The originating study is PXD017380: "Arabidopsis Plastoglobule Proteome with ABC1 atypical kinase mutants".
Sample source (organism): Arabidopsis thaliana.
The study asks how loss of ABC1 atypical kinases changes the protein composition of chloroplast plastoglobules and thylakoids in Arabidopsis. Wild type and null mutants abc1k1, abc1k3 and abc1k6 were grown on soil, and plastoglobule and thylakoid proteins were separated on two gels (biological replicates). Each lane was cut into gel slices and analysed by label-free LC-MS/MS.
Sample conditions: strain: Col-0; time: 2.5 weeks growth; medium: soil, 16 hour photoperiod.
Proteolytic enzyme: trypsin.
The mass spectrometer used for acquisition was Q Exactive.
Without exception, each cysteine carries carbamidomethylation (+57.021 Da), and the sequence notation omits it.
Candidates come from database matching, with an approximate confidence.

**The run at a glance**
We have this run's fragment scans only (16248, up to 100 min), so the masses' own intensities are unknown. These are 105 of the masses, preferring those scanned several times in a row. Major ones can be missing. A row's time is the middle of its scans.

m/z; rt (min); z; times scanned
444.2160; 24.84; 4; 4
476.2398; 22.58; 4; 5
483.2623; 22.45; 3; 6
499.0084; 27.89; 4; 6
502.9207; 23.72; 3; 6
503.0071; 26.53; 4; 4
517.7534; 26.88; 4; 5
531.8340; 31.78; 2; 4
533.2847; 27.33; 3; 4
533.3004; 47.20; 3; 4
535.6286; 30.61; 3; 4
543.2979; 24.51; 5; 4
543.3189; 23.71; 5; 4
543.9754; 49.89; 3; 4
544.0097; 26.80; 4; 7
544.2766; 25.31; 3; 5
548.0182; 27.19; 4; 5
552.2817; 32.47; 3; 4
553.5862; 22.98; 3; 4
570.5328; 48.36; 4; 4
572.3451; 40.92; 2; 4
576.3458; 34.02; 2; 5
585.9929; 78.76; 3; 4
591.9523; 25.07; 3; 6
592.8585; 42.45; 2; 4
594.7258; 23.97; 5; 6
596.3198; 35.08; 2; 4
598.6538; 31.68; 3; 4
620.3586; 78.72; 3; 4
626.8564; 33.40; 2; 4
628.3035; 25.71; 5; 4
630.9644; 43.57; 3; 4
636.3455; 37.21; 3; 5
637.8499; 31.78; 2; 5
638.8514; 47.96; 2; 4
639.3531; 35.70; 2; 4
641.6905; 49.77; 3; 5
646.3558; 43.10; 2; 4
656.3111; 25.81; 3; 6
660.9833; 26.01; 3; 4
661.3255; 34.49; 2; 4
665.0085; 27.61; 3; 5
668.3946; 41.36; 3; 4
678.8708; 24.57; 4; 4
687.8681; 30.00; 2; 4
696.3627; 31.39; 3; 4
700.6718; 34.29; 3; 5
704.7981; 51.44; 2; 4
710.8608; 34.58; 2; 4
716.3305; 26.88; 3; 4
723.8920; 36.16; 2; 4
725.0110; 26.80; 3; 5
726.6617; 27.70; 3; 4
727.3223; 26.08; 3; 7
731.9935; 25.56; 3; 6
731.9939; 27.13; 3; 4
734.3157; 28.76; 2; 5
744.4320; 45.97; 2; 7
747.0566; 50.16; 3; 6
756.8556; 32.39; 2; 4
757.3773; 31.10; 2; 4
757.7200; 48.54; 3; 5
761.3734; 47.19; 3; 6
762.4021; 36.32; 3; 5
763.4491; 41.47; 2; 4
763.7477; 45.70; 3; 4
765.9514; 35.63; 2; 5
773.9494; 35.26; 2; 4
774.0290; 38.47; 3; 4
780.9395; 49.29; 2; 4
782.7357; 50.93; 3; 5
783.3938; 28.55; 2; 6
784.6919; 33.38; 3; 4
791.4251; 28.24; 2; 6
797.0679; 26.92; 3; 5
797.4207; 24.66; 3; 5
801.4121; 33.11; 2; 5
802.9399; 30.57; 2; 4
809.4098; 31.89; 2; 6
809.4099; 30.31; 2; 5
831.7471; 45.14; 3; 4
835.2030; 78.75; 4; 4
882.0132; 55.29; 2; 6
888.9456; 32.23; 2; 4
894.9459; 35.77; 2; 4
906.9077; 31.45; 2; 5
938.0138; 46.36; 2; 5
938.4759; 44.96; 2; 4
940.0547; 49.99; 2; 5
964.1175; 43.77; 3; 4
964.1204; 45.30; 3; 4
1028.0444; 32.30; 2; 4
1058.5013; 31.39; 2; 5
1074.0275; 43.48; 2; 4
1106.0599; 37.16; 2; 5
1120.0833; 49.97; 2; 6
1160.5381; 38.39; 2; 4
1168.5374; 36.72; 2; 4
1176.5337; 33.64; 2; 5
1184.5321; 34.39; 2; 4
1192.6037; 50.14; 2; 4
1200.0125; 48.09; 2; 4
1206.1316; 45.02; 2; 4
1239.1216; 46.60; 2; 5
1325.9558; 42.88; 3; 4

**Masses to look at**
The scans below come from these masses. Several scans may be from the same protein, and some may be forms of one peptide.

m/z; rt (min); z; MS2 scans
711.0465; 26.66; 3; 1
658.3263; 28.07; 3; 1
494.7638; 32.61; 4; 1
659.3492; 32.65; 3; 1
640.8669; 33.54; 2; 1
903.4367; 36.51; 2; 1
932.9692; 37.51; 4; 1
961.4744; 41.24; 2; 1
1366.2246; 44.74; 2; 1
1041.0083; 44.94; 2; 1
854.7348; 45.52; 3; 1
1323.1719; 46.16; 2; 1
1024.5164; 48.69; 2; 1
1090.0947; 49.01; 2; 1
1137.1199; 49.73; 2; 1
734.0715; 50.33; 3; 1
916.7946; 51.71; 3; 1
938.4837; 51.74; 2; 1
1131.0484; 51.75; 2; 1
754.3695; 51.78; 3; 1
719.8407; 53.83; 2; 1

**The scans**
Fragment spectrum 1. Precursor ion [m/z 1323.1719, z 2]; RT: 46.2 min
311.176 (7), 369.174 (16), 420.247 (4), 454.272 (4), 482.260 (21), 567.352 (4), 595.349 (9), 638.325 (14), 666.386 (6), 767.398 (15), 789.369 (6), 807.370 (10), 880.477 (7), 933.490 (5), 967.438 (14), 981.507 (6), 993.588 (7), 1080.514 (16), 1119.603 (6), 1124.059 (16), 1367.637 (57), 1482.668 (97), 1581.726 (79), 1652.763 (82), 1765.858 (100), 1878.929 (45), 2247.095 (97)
Explained peaks: 420.247 y4; 967.438 y10; 1080.514 y11 +L; 1367.637 y14 +GTE; 1482.668 y15 +D; 1581.726 y16 +V; 1652.763 y17 +A; 1765.858 y18 +L; 1878.929 y19 +I; 2247.095 y23; 1124.059 y23 2+; 767.398 b8; 880.477 b9 +I; 482.260 internal-PGDVI; 595.349 internal-PGDVIL
Call: DGLLPGDVILAVDGTELSNSGSDSVSK
Confidence: probable

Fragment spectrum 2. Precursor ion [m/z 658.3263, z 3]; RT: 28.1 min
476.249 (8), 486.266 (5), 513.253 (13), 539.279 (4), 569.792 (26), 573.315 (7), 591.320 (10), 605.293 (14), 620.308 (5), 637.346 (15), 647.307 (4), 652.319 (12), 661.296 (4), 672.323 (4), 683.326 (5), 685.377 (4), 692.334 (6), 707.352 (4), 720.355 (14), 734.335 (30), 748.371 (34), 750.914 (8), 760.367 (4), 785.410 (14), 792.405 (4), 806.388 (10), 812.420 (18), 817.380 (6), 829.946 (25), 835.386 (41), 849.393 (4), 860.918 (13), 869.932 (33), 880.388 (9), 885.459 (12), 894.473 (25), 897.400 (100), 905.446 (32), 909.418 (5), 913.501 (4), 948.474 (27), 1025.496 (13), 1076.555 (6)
Explained peaks: 476.249 y4; 605.293 y5 +E; 734.335 y6 +E; 897.400 y7 +Y; 1025.496 y8 +K; 513.253 y8 2+; 569.792 y9 2+ +L; 748.371 y12 2+ +LED; 812.420 y13 2+ +K; 869.932 y14 2+ +D; 905.446 y15 2+ +A; 591.320 b5; 720.355 b6 +E; 835.386 b7 +D; 948.474 b8 +L; 1076.555 b9 +K; 806.388 b13 2+; 860.918 y14-H2O 2+; 817.380 b7-H2O; 652.319 prec-H2O 3+
Call: YADKLEDLKYEENTNK
Confidence: secure

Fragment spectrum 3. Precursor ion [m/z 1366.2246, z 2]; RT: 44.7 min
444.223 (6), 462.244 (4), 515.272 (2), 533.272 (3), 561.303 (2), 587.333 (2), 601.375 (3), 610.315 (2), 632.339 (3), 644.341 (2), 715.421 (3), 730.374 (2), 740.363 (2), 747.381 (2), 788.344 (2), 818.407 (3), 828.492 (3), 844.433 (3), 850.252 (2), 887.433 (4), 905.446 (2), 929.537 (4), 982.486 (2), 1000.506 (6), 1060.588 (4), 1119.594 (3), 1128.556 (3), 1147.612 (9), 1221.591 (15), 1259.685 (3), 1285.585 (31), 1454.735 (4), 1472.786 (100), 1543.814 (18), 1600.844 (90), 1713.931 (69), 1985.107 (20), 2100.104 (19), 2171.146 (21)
Explained peaks: 601.375 y5; 715.421 y6 +N; 828.492 y7 +L; 929.537 y8 +T; 1060.588 y9 +M; 1147.612 y10 +S; 1472.786 y13 +PVE; 1543.814 y14 +A; 1600.844 y15 +G; 1713.931 y16 +L; 1985.107 y19 +ASI; 2100.104 y20 +D; 2171.146 y21 +A; 561.303 b6; 632.339 b7 +A; 747.381 b8 +D; 818.407 b9 +A; 905.446 b10 +S; 1259.685 b14; 444.223 b5-H2O; 887.433 b10-H2O; 1000.506 b11-H2O
Call: GVSFAVADASILGAPVESMTLNQQVVK
Confidence: secure

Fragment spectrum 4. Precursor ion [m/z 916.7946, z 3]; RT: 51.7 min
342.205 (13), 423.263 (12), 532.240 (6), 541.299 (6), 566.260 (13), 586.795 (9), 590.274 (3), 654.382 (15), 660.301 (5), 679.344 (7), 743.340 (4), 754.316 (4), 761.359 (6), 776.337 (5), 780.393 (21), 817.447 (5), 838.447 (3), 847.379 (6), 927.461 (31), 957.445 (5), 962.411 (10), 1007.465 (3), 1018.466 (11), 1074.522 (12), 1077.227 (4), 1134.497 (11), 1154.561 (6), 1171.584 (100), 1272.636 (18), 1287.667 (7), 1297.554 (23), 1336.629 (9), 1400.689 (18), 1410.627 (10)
Explained peaks: 566.260 y4; 679.344 y5 +L; 780.393 y6 +T; 927.461 y7 +F; 1074.522 y8 +F; 1171.584 y9 +P; 1272.636 y10 +T; 1400.689 y12 +GA; 342.205 b3 +DLL; 541.299 b5 +AQ; 654.382 b6 +L; 817.447 b7 +Y; 1154.561 y9-NH3; 532.240 internal-PSFAE
Call: DLLAQLYPSFAEGATPFFTLNW[Dioxidation]SK
Confidence: probable

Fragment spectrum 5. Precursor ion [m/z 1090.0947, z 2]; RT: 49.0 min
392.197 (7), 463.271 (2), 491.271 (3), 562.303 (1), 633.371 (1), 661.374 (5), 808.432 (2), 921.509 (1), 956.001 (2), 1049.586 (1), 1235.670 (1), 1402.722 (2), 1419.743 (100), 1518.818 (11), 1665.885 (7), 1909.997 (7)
Explained peaks: 808.432 y8; 921.509 y9 +I; 1049.586 y10 +Q; 1235.670 y11 +W; 1419.743 y13 +PS; 1518.818 y14 +V; 1665.885 y15 +F; 1909.997 y17 +PF; 661.374 b6; 1402.722 y13-NH3; 392.197 internal-PFF; 491.271 internal-VPFF
Call: LGVPFFVPSWQIGSFGAITR
Confidence: probable

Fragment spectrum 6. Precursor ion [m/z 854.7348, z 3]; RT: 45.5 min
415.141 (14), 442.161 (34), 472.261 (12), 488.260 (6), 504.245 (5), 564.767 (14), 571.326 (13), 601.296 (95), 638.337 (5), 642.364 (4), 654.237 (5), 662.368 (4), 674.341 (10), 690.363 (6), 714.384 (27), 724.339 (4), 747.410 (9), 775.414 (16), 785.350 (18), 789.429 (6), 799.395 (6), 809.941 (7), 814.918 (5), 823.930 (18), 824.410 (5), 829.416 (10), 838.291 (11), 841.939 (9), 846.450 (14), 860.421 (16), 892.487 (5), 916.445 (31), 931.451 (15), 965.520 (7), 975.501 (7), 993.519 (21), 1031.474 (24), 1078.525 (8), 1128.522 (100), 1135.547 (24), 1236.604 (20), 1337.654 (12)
Explained peaks: 504.245 y4; 601.296 y5 +P; 714.384 y6 +I; 829.416 y7 +D; 916.445 y8 +S; 1031.474 y9 +D; 1128.522 y10 +P; 564.767 y10 2+; 785.350 y14 2+; 690.363 b7; 789.429 b8 +V; 846.450 b9 +G; 993.519 b10 +F; 975.501 b10-H2O; 662.368 a7; 442.161 internal-PDND; 472.261 internal-PLGGF; 571.326 internal-PLGGFV
Call: AFPLGGFVGFPDNDPDSDIPVDDR
Confidence: probable

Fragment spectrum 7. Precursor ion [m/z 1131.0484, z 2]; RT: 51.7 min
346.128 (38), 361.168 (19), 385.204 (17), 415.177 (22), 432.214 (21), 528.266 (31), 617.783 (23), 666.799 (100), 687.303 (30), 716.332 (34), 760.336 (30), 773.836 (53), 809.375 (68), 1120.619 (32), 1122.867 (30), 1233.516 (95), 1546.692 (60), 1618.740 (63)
Explained peaks: 361.168 y3 +NLD; 432.214 y4 +A; 346.128 b3 +TED; 687.303 b7; 1233.516 b12; 1546.692 b15 +VVD; 415.177 y4-NH3; 528.266 y5-NH3
Call: TEDLGGNSTTQEVVDAVIANLD
Confidence: probable

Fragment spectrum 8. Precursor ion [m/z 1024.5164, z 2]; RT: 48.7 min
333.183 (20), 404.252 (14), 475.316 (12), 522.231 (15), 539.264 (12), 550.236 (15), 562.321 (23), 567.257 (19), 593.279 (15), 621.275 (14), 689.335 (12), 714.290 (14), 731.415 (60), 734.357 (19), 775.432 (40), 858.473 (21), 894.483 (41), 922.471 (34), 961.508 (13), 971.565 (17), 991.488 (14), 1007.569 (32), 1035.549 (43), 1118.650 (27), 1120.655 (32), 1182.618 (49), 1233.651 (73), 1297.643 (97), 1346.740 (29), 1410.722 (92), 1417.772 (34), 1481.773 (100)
Explained peaks: 404.252 y4; 562.321 y6 +SA; 775.432 y9 +GGV; 922.471 y10 +M[Oxidation]; 1035.549 y11 +L; 1182.618 y12 +F; 1297.643 y13 +D; 1410.722 y14 +L; 1481.773 y15 +A; 567.257 b5; 858.473 y10-CH4SO; 1233.651 y13-CH4SO; 1346.740 y14-CH4SO; 1417.772 y15-CH4SO; 550.236 b5-NH3; 621.275 b6-NH3; 734.357 b7-NH3; 539.264 a5
Call: GFTNFALDFLM[Oxidation]GGVSAAVSK
Confidence: probable

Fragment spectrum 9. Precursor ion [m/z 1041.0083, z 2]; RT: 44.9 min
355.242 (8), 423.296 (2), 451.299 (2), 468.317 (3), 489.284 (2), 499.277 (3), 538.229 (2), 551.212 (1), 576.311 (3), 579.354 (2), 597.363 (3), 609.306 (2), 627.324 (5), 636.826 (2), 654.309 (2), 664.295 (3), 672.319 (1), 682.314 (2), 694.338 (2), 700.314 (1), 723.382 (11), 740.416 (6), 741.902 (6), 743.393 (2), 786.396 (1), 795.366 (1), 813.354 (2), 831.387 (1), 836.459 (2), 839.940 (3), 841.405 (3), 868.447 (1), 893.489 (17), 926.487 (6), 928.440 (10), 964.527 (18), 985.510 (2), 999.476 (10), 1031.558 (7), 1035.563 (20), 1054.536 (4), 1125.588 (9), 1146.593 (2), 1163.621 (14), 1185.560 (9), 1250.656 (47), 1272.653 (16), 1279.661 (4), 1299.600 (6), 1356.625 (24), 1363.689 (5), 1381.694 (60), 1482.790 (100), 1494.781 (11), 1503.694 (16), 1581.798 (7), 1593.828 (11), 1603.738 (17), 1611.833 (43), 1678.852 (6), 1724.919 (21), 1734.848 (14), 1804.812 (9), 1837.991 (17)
Explained peaks: 489.284 y4; 576.311 y5 +S; 723.382 y6 +F; 836.459 y7 +I; 893.489 y8 +G; 964.527 y9 +A; 1035.563 y10 +A; 1163.621 y11 +Q; 1250.656 y12 +S; 1381.694 y13 +M; 1494.781 y14 +L; 1581.798 y15 +S; 1678.852 y16 +P; 839.940 y16 2+; 868.447 y17 2+ +G; 700.314 b7; 1146.593 y11-NH3; 1363.689 y13-H2O; 682.314 b7-H2O; 813.354 b8-H2O; 672.319 a7
Call: SEEGPSLMSQAAGIFSSINR
Confidence: secure
Looks chimeric with: QILIEPIFAQWIQSAHGK (2+, m/z 1040.08): 468.317 b4; 597.363 b5; 627.324 y6; 926.487 y8; 1125.588 y10; 1272.653 y11; 1482.790 y13; 1611.833 y14; 1724.919 y15

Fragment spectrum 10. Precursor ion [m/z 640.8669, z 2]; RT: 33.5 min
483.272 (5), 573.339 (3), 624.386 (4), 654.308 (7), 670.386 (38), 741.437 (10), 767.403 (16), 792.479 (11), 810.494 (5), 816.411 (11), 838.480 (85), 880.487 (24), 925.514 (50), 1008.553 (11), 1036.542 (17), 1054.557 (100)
Explained peaks: 573.339 y5; 670.386 y6 +P; 838.480 y8 +PA; 925.514 y9 +S; 1054.557 y10 +E; 1036.542 y10-H2O
Call: LIESPAPGIIS[Formyl]R
Confidence: favoured

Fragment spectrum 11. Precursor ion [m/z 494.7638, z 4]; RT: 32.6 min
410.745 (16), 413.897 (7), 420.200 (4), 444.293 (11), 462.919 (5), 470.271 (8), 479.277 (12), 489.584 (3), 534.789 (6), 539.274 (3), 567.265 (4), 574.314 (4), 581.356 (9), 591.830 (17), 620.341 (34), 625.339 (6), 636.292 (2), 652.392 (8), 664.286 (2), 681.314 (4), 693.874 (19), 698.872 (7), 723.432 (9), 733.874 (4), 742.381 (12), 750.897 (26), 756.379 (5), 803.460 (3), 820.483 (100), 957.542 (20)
Explained peaks: 444.293 y4; 581.356 y5 +H; 652.392 y6 +A; 723.432 y7 +A; 820.483 y8 +P; 410.745 y8 2+; 957.542 y9 +H; 479.277 y9 2+; 591.830 y11 2+ +PQ; 620.341 y12 2+ +G; 413.897 y12 3+; 693.874 y13 2+ +F; 462.919 y13 3+; 750.897 y14 2+ +N; 803.460 y8-NH3; 534.789 y10-NH3 2+; 742.381 y14-NH3 2+; 420.200 internal-GPQH
Call: NFTLNFGPQHPAAHGVLR
Confidence: secure

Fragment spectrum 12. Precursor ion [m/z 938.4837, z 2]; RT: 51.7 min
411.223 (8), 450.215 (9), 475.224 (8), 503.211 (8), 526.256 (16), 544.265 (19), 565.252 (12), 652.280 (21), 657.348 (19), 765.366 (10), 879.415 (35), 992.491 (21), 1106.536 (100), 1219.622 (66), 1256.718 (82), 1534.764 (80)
Explained peaks: 565.252 y5; 652.280 y6 +S; 765.366 y7 +L; 879.415 y8 +N; 992.491 y9 +L; 1106.536 y10 +N; 1219.622 y11 +I; 1534.764 y14 +SDL; 544.265 b5; 657.348 b6 +L; 411.223 b4-H2O; 526.256 b5-H2O
Call: [Acetyl]-SLVSDLINLNLSDSTDK
Confidence: secure

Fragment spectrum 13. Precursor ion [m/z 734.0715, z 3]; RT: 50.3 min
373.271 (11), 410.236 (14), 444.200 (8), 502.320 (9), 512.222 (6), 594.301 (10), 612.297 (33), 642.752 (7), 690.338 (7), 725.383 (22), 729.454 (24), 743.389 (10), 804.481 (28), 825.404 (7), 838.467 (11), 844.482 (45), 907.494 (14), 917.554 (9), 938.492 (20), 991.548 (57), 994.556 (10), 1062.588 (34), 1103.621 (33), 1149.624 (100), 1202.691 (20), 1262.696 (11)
Explained peaks: 502.320 y4; 729.454 y6 +NL; 844.482 y7 +D; 991.548 y8 +F; 1062.588 y9 +A; 1149.624 y10 +S; 1262.696 y11 +L; 825.404 b8; 938.492 b9 +L; 612.297 internal-PALQSD
Call: NVPALQSDLLSAFDNLELLK
Confidence: probable

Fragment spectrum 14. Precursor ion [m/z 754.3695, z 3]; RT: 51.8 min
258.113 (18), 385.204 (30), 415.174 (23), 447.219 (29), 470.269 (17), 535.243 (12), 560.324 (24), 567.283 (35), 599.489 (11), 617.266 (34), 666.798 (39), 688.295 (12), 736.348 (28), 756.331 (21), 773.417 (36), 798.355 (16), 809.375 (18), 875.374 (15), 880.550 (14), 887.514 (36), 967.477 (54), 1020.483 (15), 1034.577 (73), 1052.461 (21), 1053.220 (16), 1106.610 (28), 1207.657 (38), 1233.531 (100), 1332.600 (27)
Explained peaks: 875.374 b9; 1233.531 b12 +TQE; 1332.600 b13 +V; 415.174 y4-NH3; 756.331 b8-H2O
Call: TEDLGGNSTTQEVVDAVIANLD
Confidence: uncertain

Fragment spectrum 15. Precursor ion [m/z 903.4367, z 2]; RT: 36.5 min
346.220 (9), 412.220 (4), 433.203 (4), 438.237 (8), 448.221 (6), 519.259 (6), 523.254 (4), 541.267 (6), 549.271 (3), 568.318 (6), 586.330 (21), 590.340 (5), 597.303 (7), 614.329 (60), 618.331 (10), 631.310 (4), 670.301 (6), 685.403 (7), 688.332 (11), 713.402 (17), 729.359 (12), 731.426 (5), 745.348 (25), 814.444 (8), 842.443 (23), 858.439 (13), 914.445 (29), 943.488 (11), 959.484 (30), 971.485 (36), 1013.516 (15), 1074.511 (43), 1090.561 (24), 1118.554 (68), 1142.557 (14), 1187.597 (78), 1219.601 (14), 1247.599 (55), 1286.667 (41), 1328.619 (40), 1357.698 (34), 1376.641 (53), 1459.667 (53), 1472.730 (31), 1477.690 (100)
Explained peaks: nothing assigned
Call: no reliable match

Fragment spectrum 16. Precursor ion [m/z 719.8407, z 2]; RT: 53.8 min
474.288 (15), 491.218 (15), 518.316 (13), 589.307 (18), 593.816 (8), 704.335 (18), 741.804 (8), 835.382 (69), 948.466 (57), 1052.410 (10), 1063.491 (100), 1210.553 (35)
Explained peaks: 474.288 y3 +WLR; 589.307 y4 +D; 704.335 y5 +D; 835.382 y6 +M; 948.466 y7 +I; 1063.491 y8 +D; 1210.553 y9 +F; 491.218 b4
Call: DLFDIMDDWLR
Confidence: secure

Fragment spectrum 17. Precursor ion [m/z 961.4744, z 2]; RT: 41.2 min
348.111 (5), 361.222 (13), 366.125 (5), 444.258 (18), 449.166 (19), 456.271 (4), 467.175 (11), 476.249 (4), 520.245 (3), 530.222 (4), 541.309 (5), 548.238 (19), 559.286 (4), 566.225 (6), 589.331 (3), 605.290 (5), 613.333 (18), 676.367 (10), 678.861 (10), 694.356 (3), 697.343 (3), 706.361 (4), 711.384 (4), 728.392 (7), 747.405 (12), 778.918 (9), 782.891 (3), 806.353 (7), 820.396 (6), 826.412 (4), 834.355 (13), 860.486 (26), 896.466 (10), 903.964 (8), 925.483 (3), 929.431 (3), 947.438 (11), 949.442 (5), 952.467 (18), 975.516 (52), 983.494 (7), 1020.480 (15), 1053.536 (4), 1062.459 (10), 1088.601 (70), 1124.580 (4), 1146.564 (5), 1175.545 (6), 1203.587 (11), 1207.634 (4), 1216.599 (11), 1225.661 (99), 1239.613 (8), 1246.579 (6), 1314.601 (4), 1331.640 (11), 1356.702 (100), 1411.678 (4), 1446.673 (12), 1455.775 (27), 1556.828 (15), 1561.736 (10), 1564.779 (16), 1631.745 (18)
Explained peaks: 361.222 y3 +SVR; 476.249 y4 +D; 589.331 y5 +L; 676.367 y6 +S; 747.405 y7 +A; 860.486 y8 +L; 975.516 y9 +D; 1088.601 y10 +L; 1225.661 y11 +H; 613.333 y11 2+; 1356.702 y12 +M; 678.861 y12 2+; 1455.775 y13 +V; 728.392 y13 2+; 1556.828 y14 +T; 778.918 y14 2+; 903.964 y16 2+ +SY; 366.125 b3 +DSY; 467.175 b4 +T; 834.355 b7 +VMH; 947.438 b8 +L; 1062.459 b9 +D; 1175.545 b10 +L; 1246.579 b11 +A; 1561.736 b14 +SLD; 1207.634 y11-H2O; 449.166 b4-H2O; 548.238 b5-H2O; 929.431 b8-H2O; 806.353 a7; 952.467 prec-H2O 2+
Call: DSYTVMHLDLASLDSVR
Confidence: secure

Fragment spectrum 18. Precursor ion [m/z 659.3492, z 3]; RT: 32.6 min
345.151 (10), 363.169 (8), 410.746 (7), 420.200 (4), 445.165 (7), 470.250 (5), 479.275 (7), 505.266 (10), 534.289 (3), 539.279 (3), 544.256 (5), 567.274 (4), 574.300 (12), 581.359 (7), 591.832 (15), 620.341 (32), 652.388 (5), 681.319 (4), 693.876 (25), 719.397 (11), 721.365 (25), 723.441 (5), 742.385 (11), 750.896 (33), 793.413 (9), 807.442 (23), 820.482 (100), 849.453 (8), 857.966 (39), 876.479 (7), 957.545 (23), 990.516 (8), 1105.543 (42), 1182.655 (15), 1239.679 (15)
The same neutral mass as scan 11, in a different charge state and at about the same time. The peaks in common include scan 11's y8, y8 2+, y9, y9 2+, y11 2+, y12 2+, y13 2+ and y14 2+.
Explained peaks: 581.359 y5; 652.388 y6 +A; 820.482 y8 +PA; 410.746 y8 2+; 957.545 y9 +H; 479.275 y9 2+; 1182.655 y11 +PQ; 591.832 y11 2+; 1239.679 y12 +G; 620.341 y12 2+; 693.876 y13 2+ +F; 750.896 y14 2+ +N; 807.442 y15 2+ +L; 857.966 y16 2+ +T; 363.169 b3 +NFT; 742.385 y14-NH3 2+; 849.453 y16-NH3 2+; 420.200 internal-GPQH
Call: NFTLNFGPQHPAAHGVLR
Confidence: secure

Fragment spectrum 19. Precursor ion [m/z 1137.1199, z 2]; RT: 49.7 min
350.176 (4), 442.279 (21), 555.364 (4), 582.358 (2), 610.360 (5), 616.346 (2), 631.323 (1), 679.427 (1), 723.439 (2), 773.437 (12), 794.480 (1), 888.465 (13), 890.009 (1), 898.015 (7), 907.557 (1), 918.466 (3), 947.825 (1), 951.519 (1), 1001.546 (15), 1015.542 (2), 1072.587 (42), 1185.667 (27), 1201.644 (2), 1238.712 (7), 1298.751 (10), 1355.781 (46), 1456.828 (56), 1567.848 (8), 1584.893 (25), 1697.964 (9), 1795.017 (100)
Explained peaks: 442.279 y4; 555.364 y5 +I; 773.437 y7 +SM; 888.465 y8 +D; 1001.546 y9 +I; 1072.587 y10 +A; 1185.667 y11 +I; 1298.751 y12 +L; 1355.781 y13 +G; 1456.828 y14 +T; 1584.893 y15 +Q; 1697.964 y16 +L; 1795.017 y17 +P; 898.015 y17 2+; 350.176 b3 +SVY; 918.466 b8; 1201.644 b11 +GLI; 1567.848 y15-NH3; 610.360 internal-PLQTGL
Call: SVYEPLQTGLIAIDSMIPIGR
Confidence: secure

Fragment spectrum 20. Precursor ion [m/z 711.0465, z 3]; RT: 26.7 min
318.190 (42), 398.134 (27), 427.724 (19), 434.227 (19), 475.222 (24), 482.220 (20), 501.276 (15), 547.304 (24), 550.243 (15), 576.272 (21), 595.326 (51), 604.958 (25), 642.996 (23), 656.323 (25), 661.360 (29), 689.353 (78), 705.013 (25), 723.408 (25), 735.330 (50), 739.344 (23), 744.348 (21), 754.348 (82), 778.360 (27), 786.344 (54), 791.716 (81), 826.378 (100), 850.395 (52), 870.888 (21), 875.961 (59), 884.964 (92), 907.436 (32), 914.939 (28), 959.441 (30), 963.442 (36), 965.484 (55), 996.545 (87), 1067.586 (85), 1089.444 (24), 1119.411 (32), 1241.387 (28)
Explained peaks: 595.326 y5; 723.408 y6 +K; 996.545 y9 +TAT; 1067.586 y10 +A; 884.964 y16 2+; 965.484 b8; 875.961 y16-H2O 2+; 475.222 internal-PYVD
Call: FSKPYVDQVATATKPHVDK
Confidence: probable

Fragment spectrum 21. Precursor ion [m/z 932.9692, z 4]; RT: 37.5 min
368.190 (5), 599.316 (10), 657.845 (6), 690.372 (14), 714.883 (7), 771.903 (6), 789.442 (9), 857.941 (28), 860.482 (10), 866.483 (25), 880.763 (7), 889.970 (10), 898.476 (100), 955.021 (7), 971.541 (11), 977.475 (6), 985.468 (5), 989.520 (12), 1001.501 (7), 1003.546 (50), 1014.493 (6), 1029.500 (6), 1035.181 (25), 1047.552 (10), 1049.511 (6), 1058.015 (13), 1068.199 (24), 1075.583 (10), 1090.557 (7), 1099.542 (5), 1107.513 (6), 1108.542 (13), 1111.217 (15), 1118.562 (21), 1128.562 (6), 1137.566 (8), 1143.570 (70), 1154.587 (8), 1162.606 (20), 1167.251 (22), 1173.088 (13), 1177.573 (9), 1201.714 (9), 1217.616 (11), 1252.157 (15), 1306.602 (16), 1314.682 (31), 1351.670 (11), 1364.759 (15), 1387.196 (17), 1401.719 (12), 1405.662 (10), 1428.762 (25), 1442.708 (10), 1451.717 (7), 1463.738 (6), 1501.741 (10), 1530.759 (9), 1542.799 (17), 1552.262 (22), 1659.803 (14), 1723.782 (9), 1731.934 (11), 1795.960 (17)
Explained peaks: 977.475 y8; 1090.557 y9 +L; 1428.762 y12 +PLQ; 714.883 y12 2+; 1542.799 y13 +N; 771.903 y13 2+; 1795.960 y16 +PGV; 898.476 y16 2+; 599.316 y16 3+; 955.021 y17 2+ +L; 1003.546 y18 2+ +P; 1075.583 y20 2+ +GS; 1162.606 y22 2+ +SS; 1306.602 b12; 1405.662 b13 +V; 1723.782 b17; 1314.682 y11-NH3; 657.845 y11-NH3 2+; 1364.759 y12-CH4SO; 866.483 y16-CH4SO 2+; 889.970 y16-NH3 2+; 971.541 y18-CH4SO 2+
Call: AQFSSQDGDKLEVSSGSPLPGVNPLQLDDSM[Oxidation]RLPK
Confidence: probable

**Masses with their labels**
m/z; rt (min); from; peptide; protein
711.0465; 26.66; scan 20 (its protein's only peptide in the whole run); FSKPYVDQVATATKPHVDK; Uncharacterized protein (A0A5S9X107) (rests on one peptide)
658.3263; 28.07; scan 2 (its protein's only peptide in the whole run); YADKLEDLKYEENTNK; SQS1 (rests on one peptide)
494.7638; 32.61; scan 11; NFTLNFGPQHPAAHGVLR; NAD7
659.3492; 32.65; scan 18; NFTLNFGPQHPAAHGVLR; NAD7
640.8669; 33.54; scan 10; LIESPAPGIIS[Formyl]R (uncertain); atpA, if the peptide is right
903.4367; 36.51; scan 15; unknown; -
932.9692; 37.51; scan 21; AQFSSQDGDKLEVSSGSPLPGVNPLQLDDSM[Oxidation]RLPK; a variant or close relative of EGY2
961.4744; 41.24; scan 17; DSYTVMHLDLASLDSVR; PORB (or a close relative)
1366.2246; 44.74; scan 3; GVSFAVADASILGAPVESMTLNQQVVK; ESM1
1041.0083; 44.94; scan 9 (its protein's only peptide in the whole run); SEEGPSLMSQAAGIFSSINR; DUF1995 domain protein, putative (DUF1995) (Q94K68) (rests on one peptide)
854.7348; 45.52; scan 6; AFPLGGFVGFPDNDPDSDIPVDDR; ARASP2
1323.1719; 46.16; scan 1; DGLLPGDVILAVDGTELSNSGSDSVSK; ARASP2
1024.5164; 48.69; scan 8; GFTNFALDFLM[Oxidation]GGVSAAVSK; AAC1
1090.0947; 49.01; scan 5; LGVPFFVPSWQIGSFGAITR; EGY2
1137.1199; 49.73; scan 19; SVYEPLQTGLIAIDSMIPIGR; atpA
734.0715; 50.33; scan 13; NVPALQSDLLSAFDNLELLK; EGY2
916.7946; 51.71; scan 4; DLLAQLYPSFAEGATPFFTLNW[Dioxidation]SK; psaA
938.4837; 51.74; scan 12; [Acetyl]-SLVSDLINLNLSDSTDK; GLN1-1
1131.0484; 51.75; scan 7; TEDLGGNSTTQEVVDAVIANLD; IDH2
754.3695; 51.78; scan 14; TEDLGGNSTTQEVVDAVIANLD (uncertain); IDH2, if the peptide is right
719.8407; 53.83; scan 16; DLFDIMDDWLR; psbD

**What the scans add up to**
- Scans 1 and 6: 2 peptides of Probable membrane metalloprotease ARASP2, chloroplastic (ARASP2, O23053). These scans cover residues 136-159 and 221-247 of its 441 residues.
- Scans 5, 13 and 21: 3 peptides of Probable zinc metalloprotease EGY2, chloroplastic (EGY2, Q9FFK3) or of its close relatives.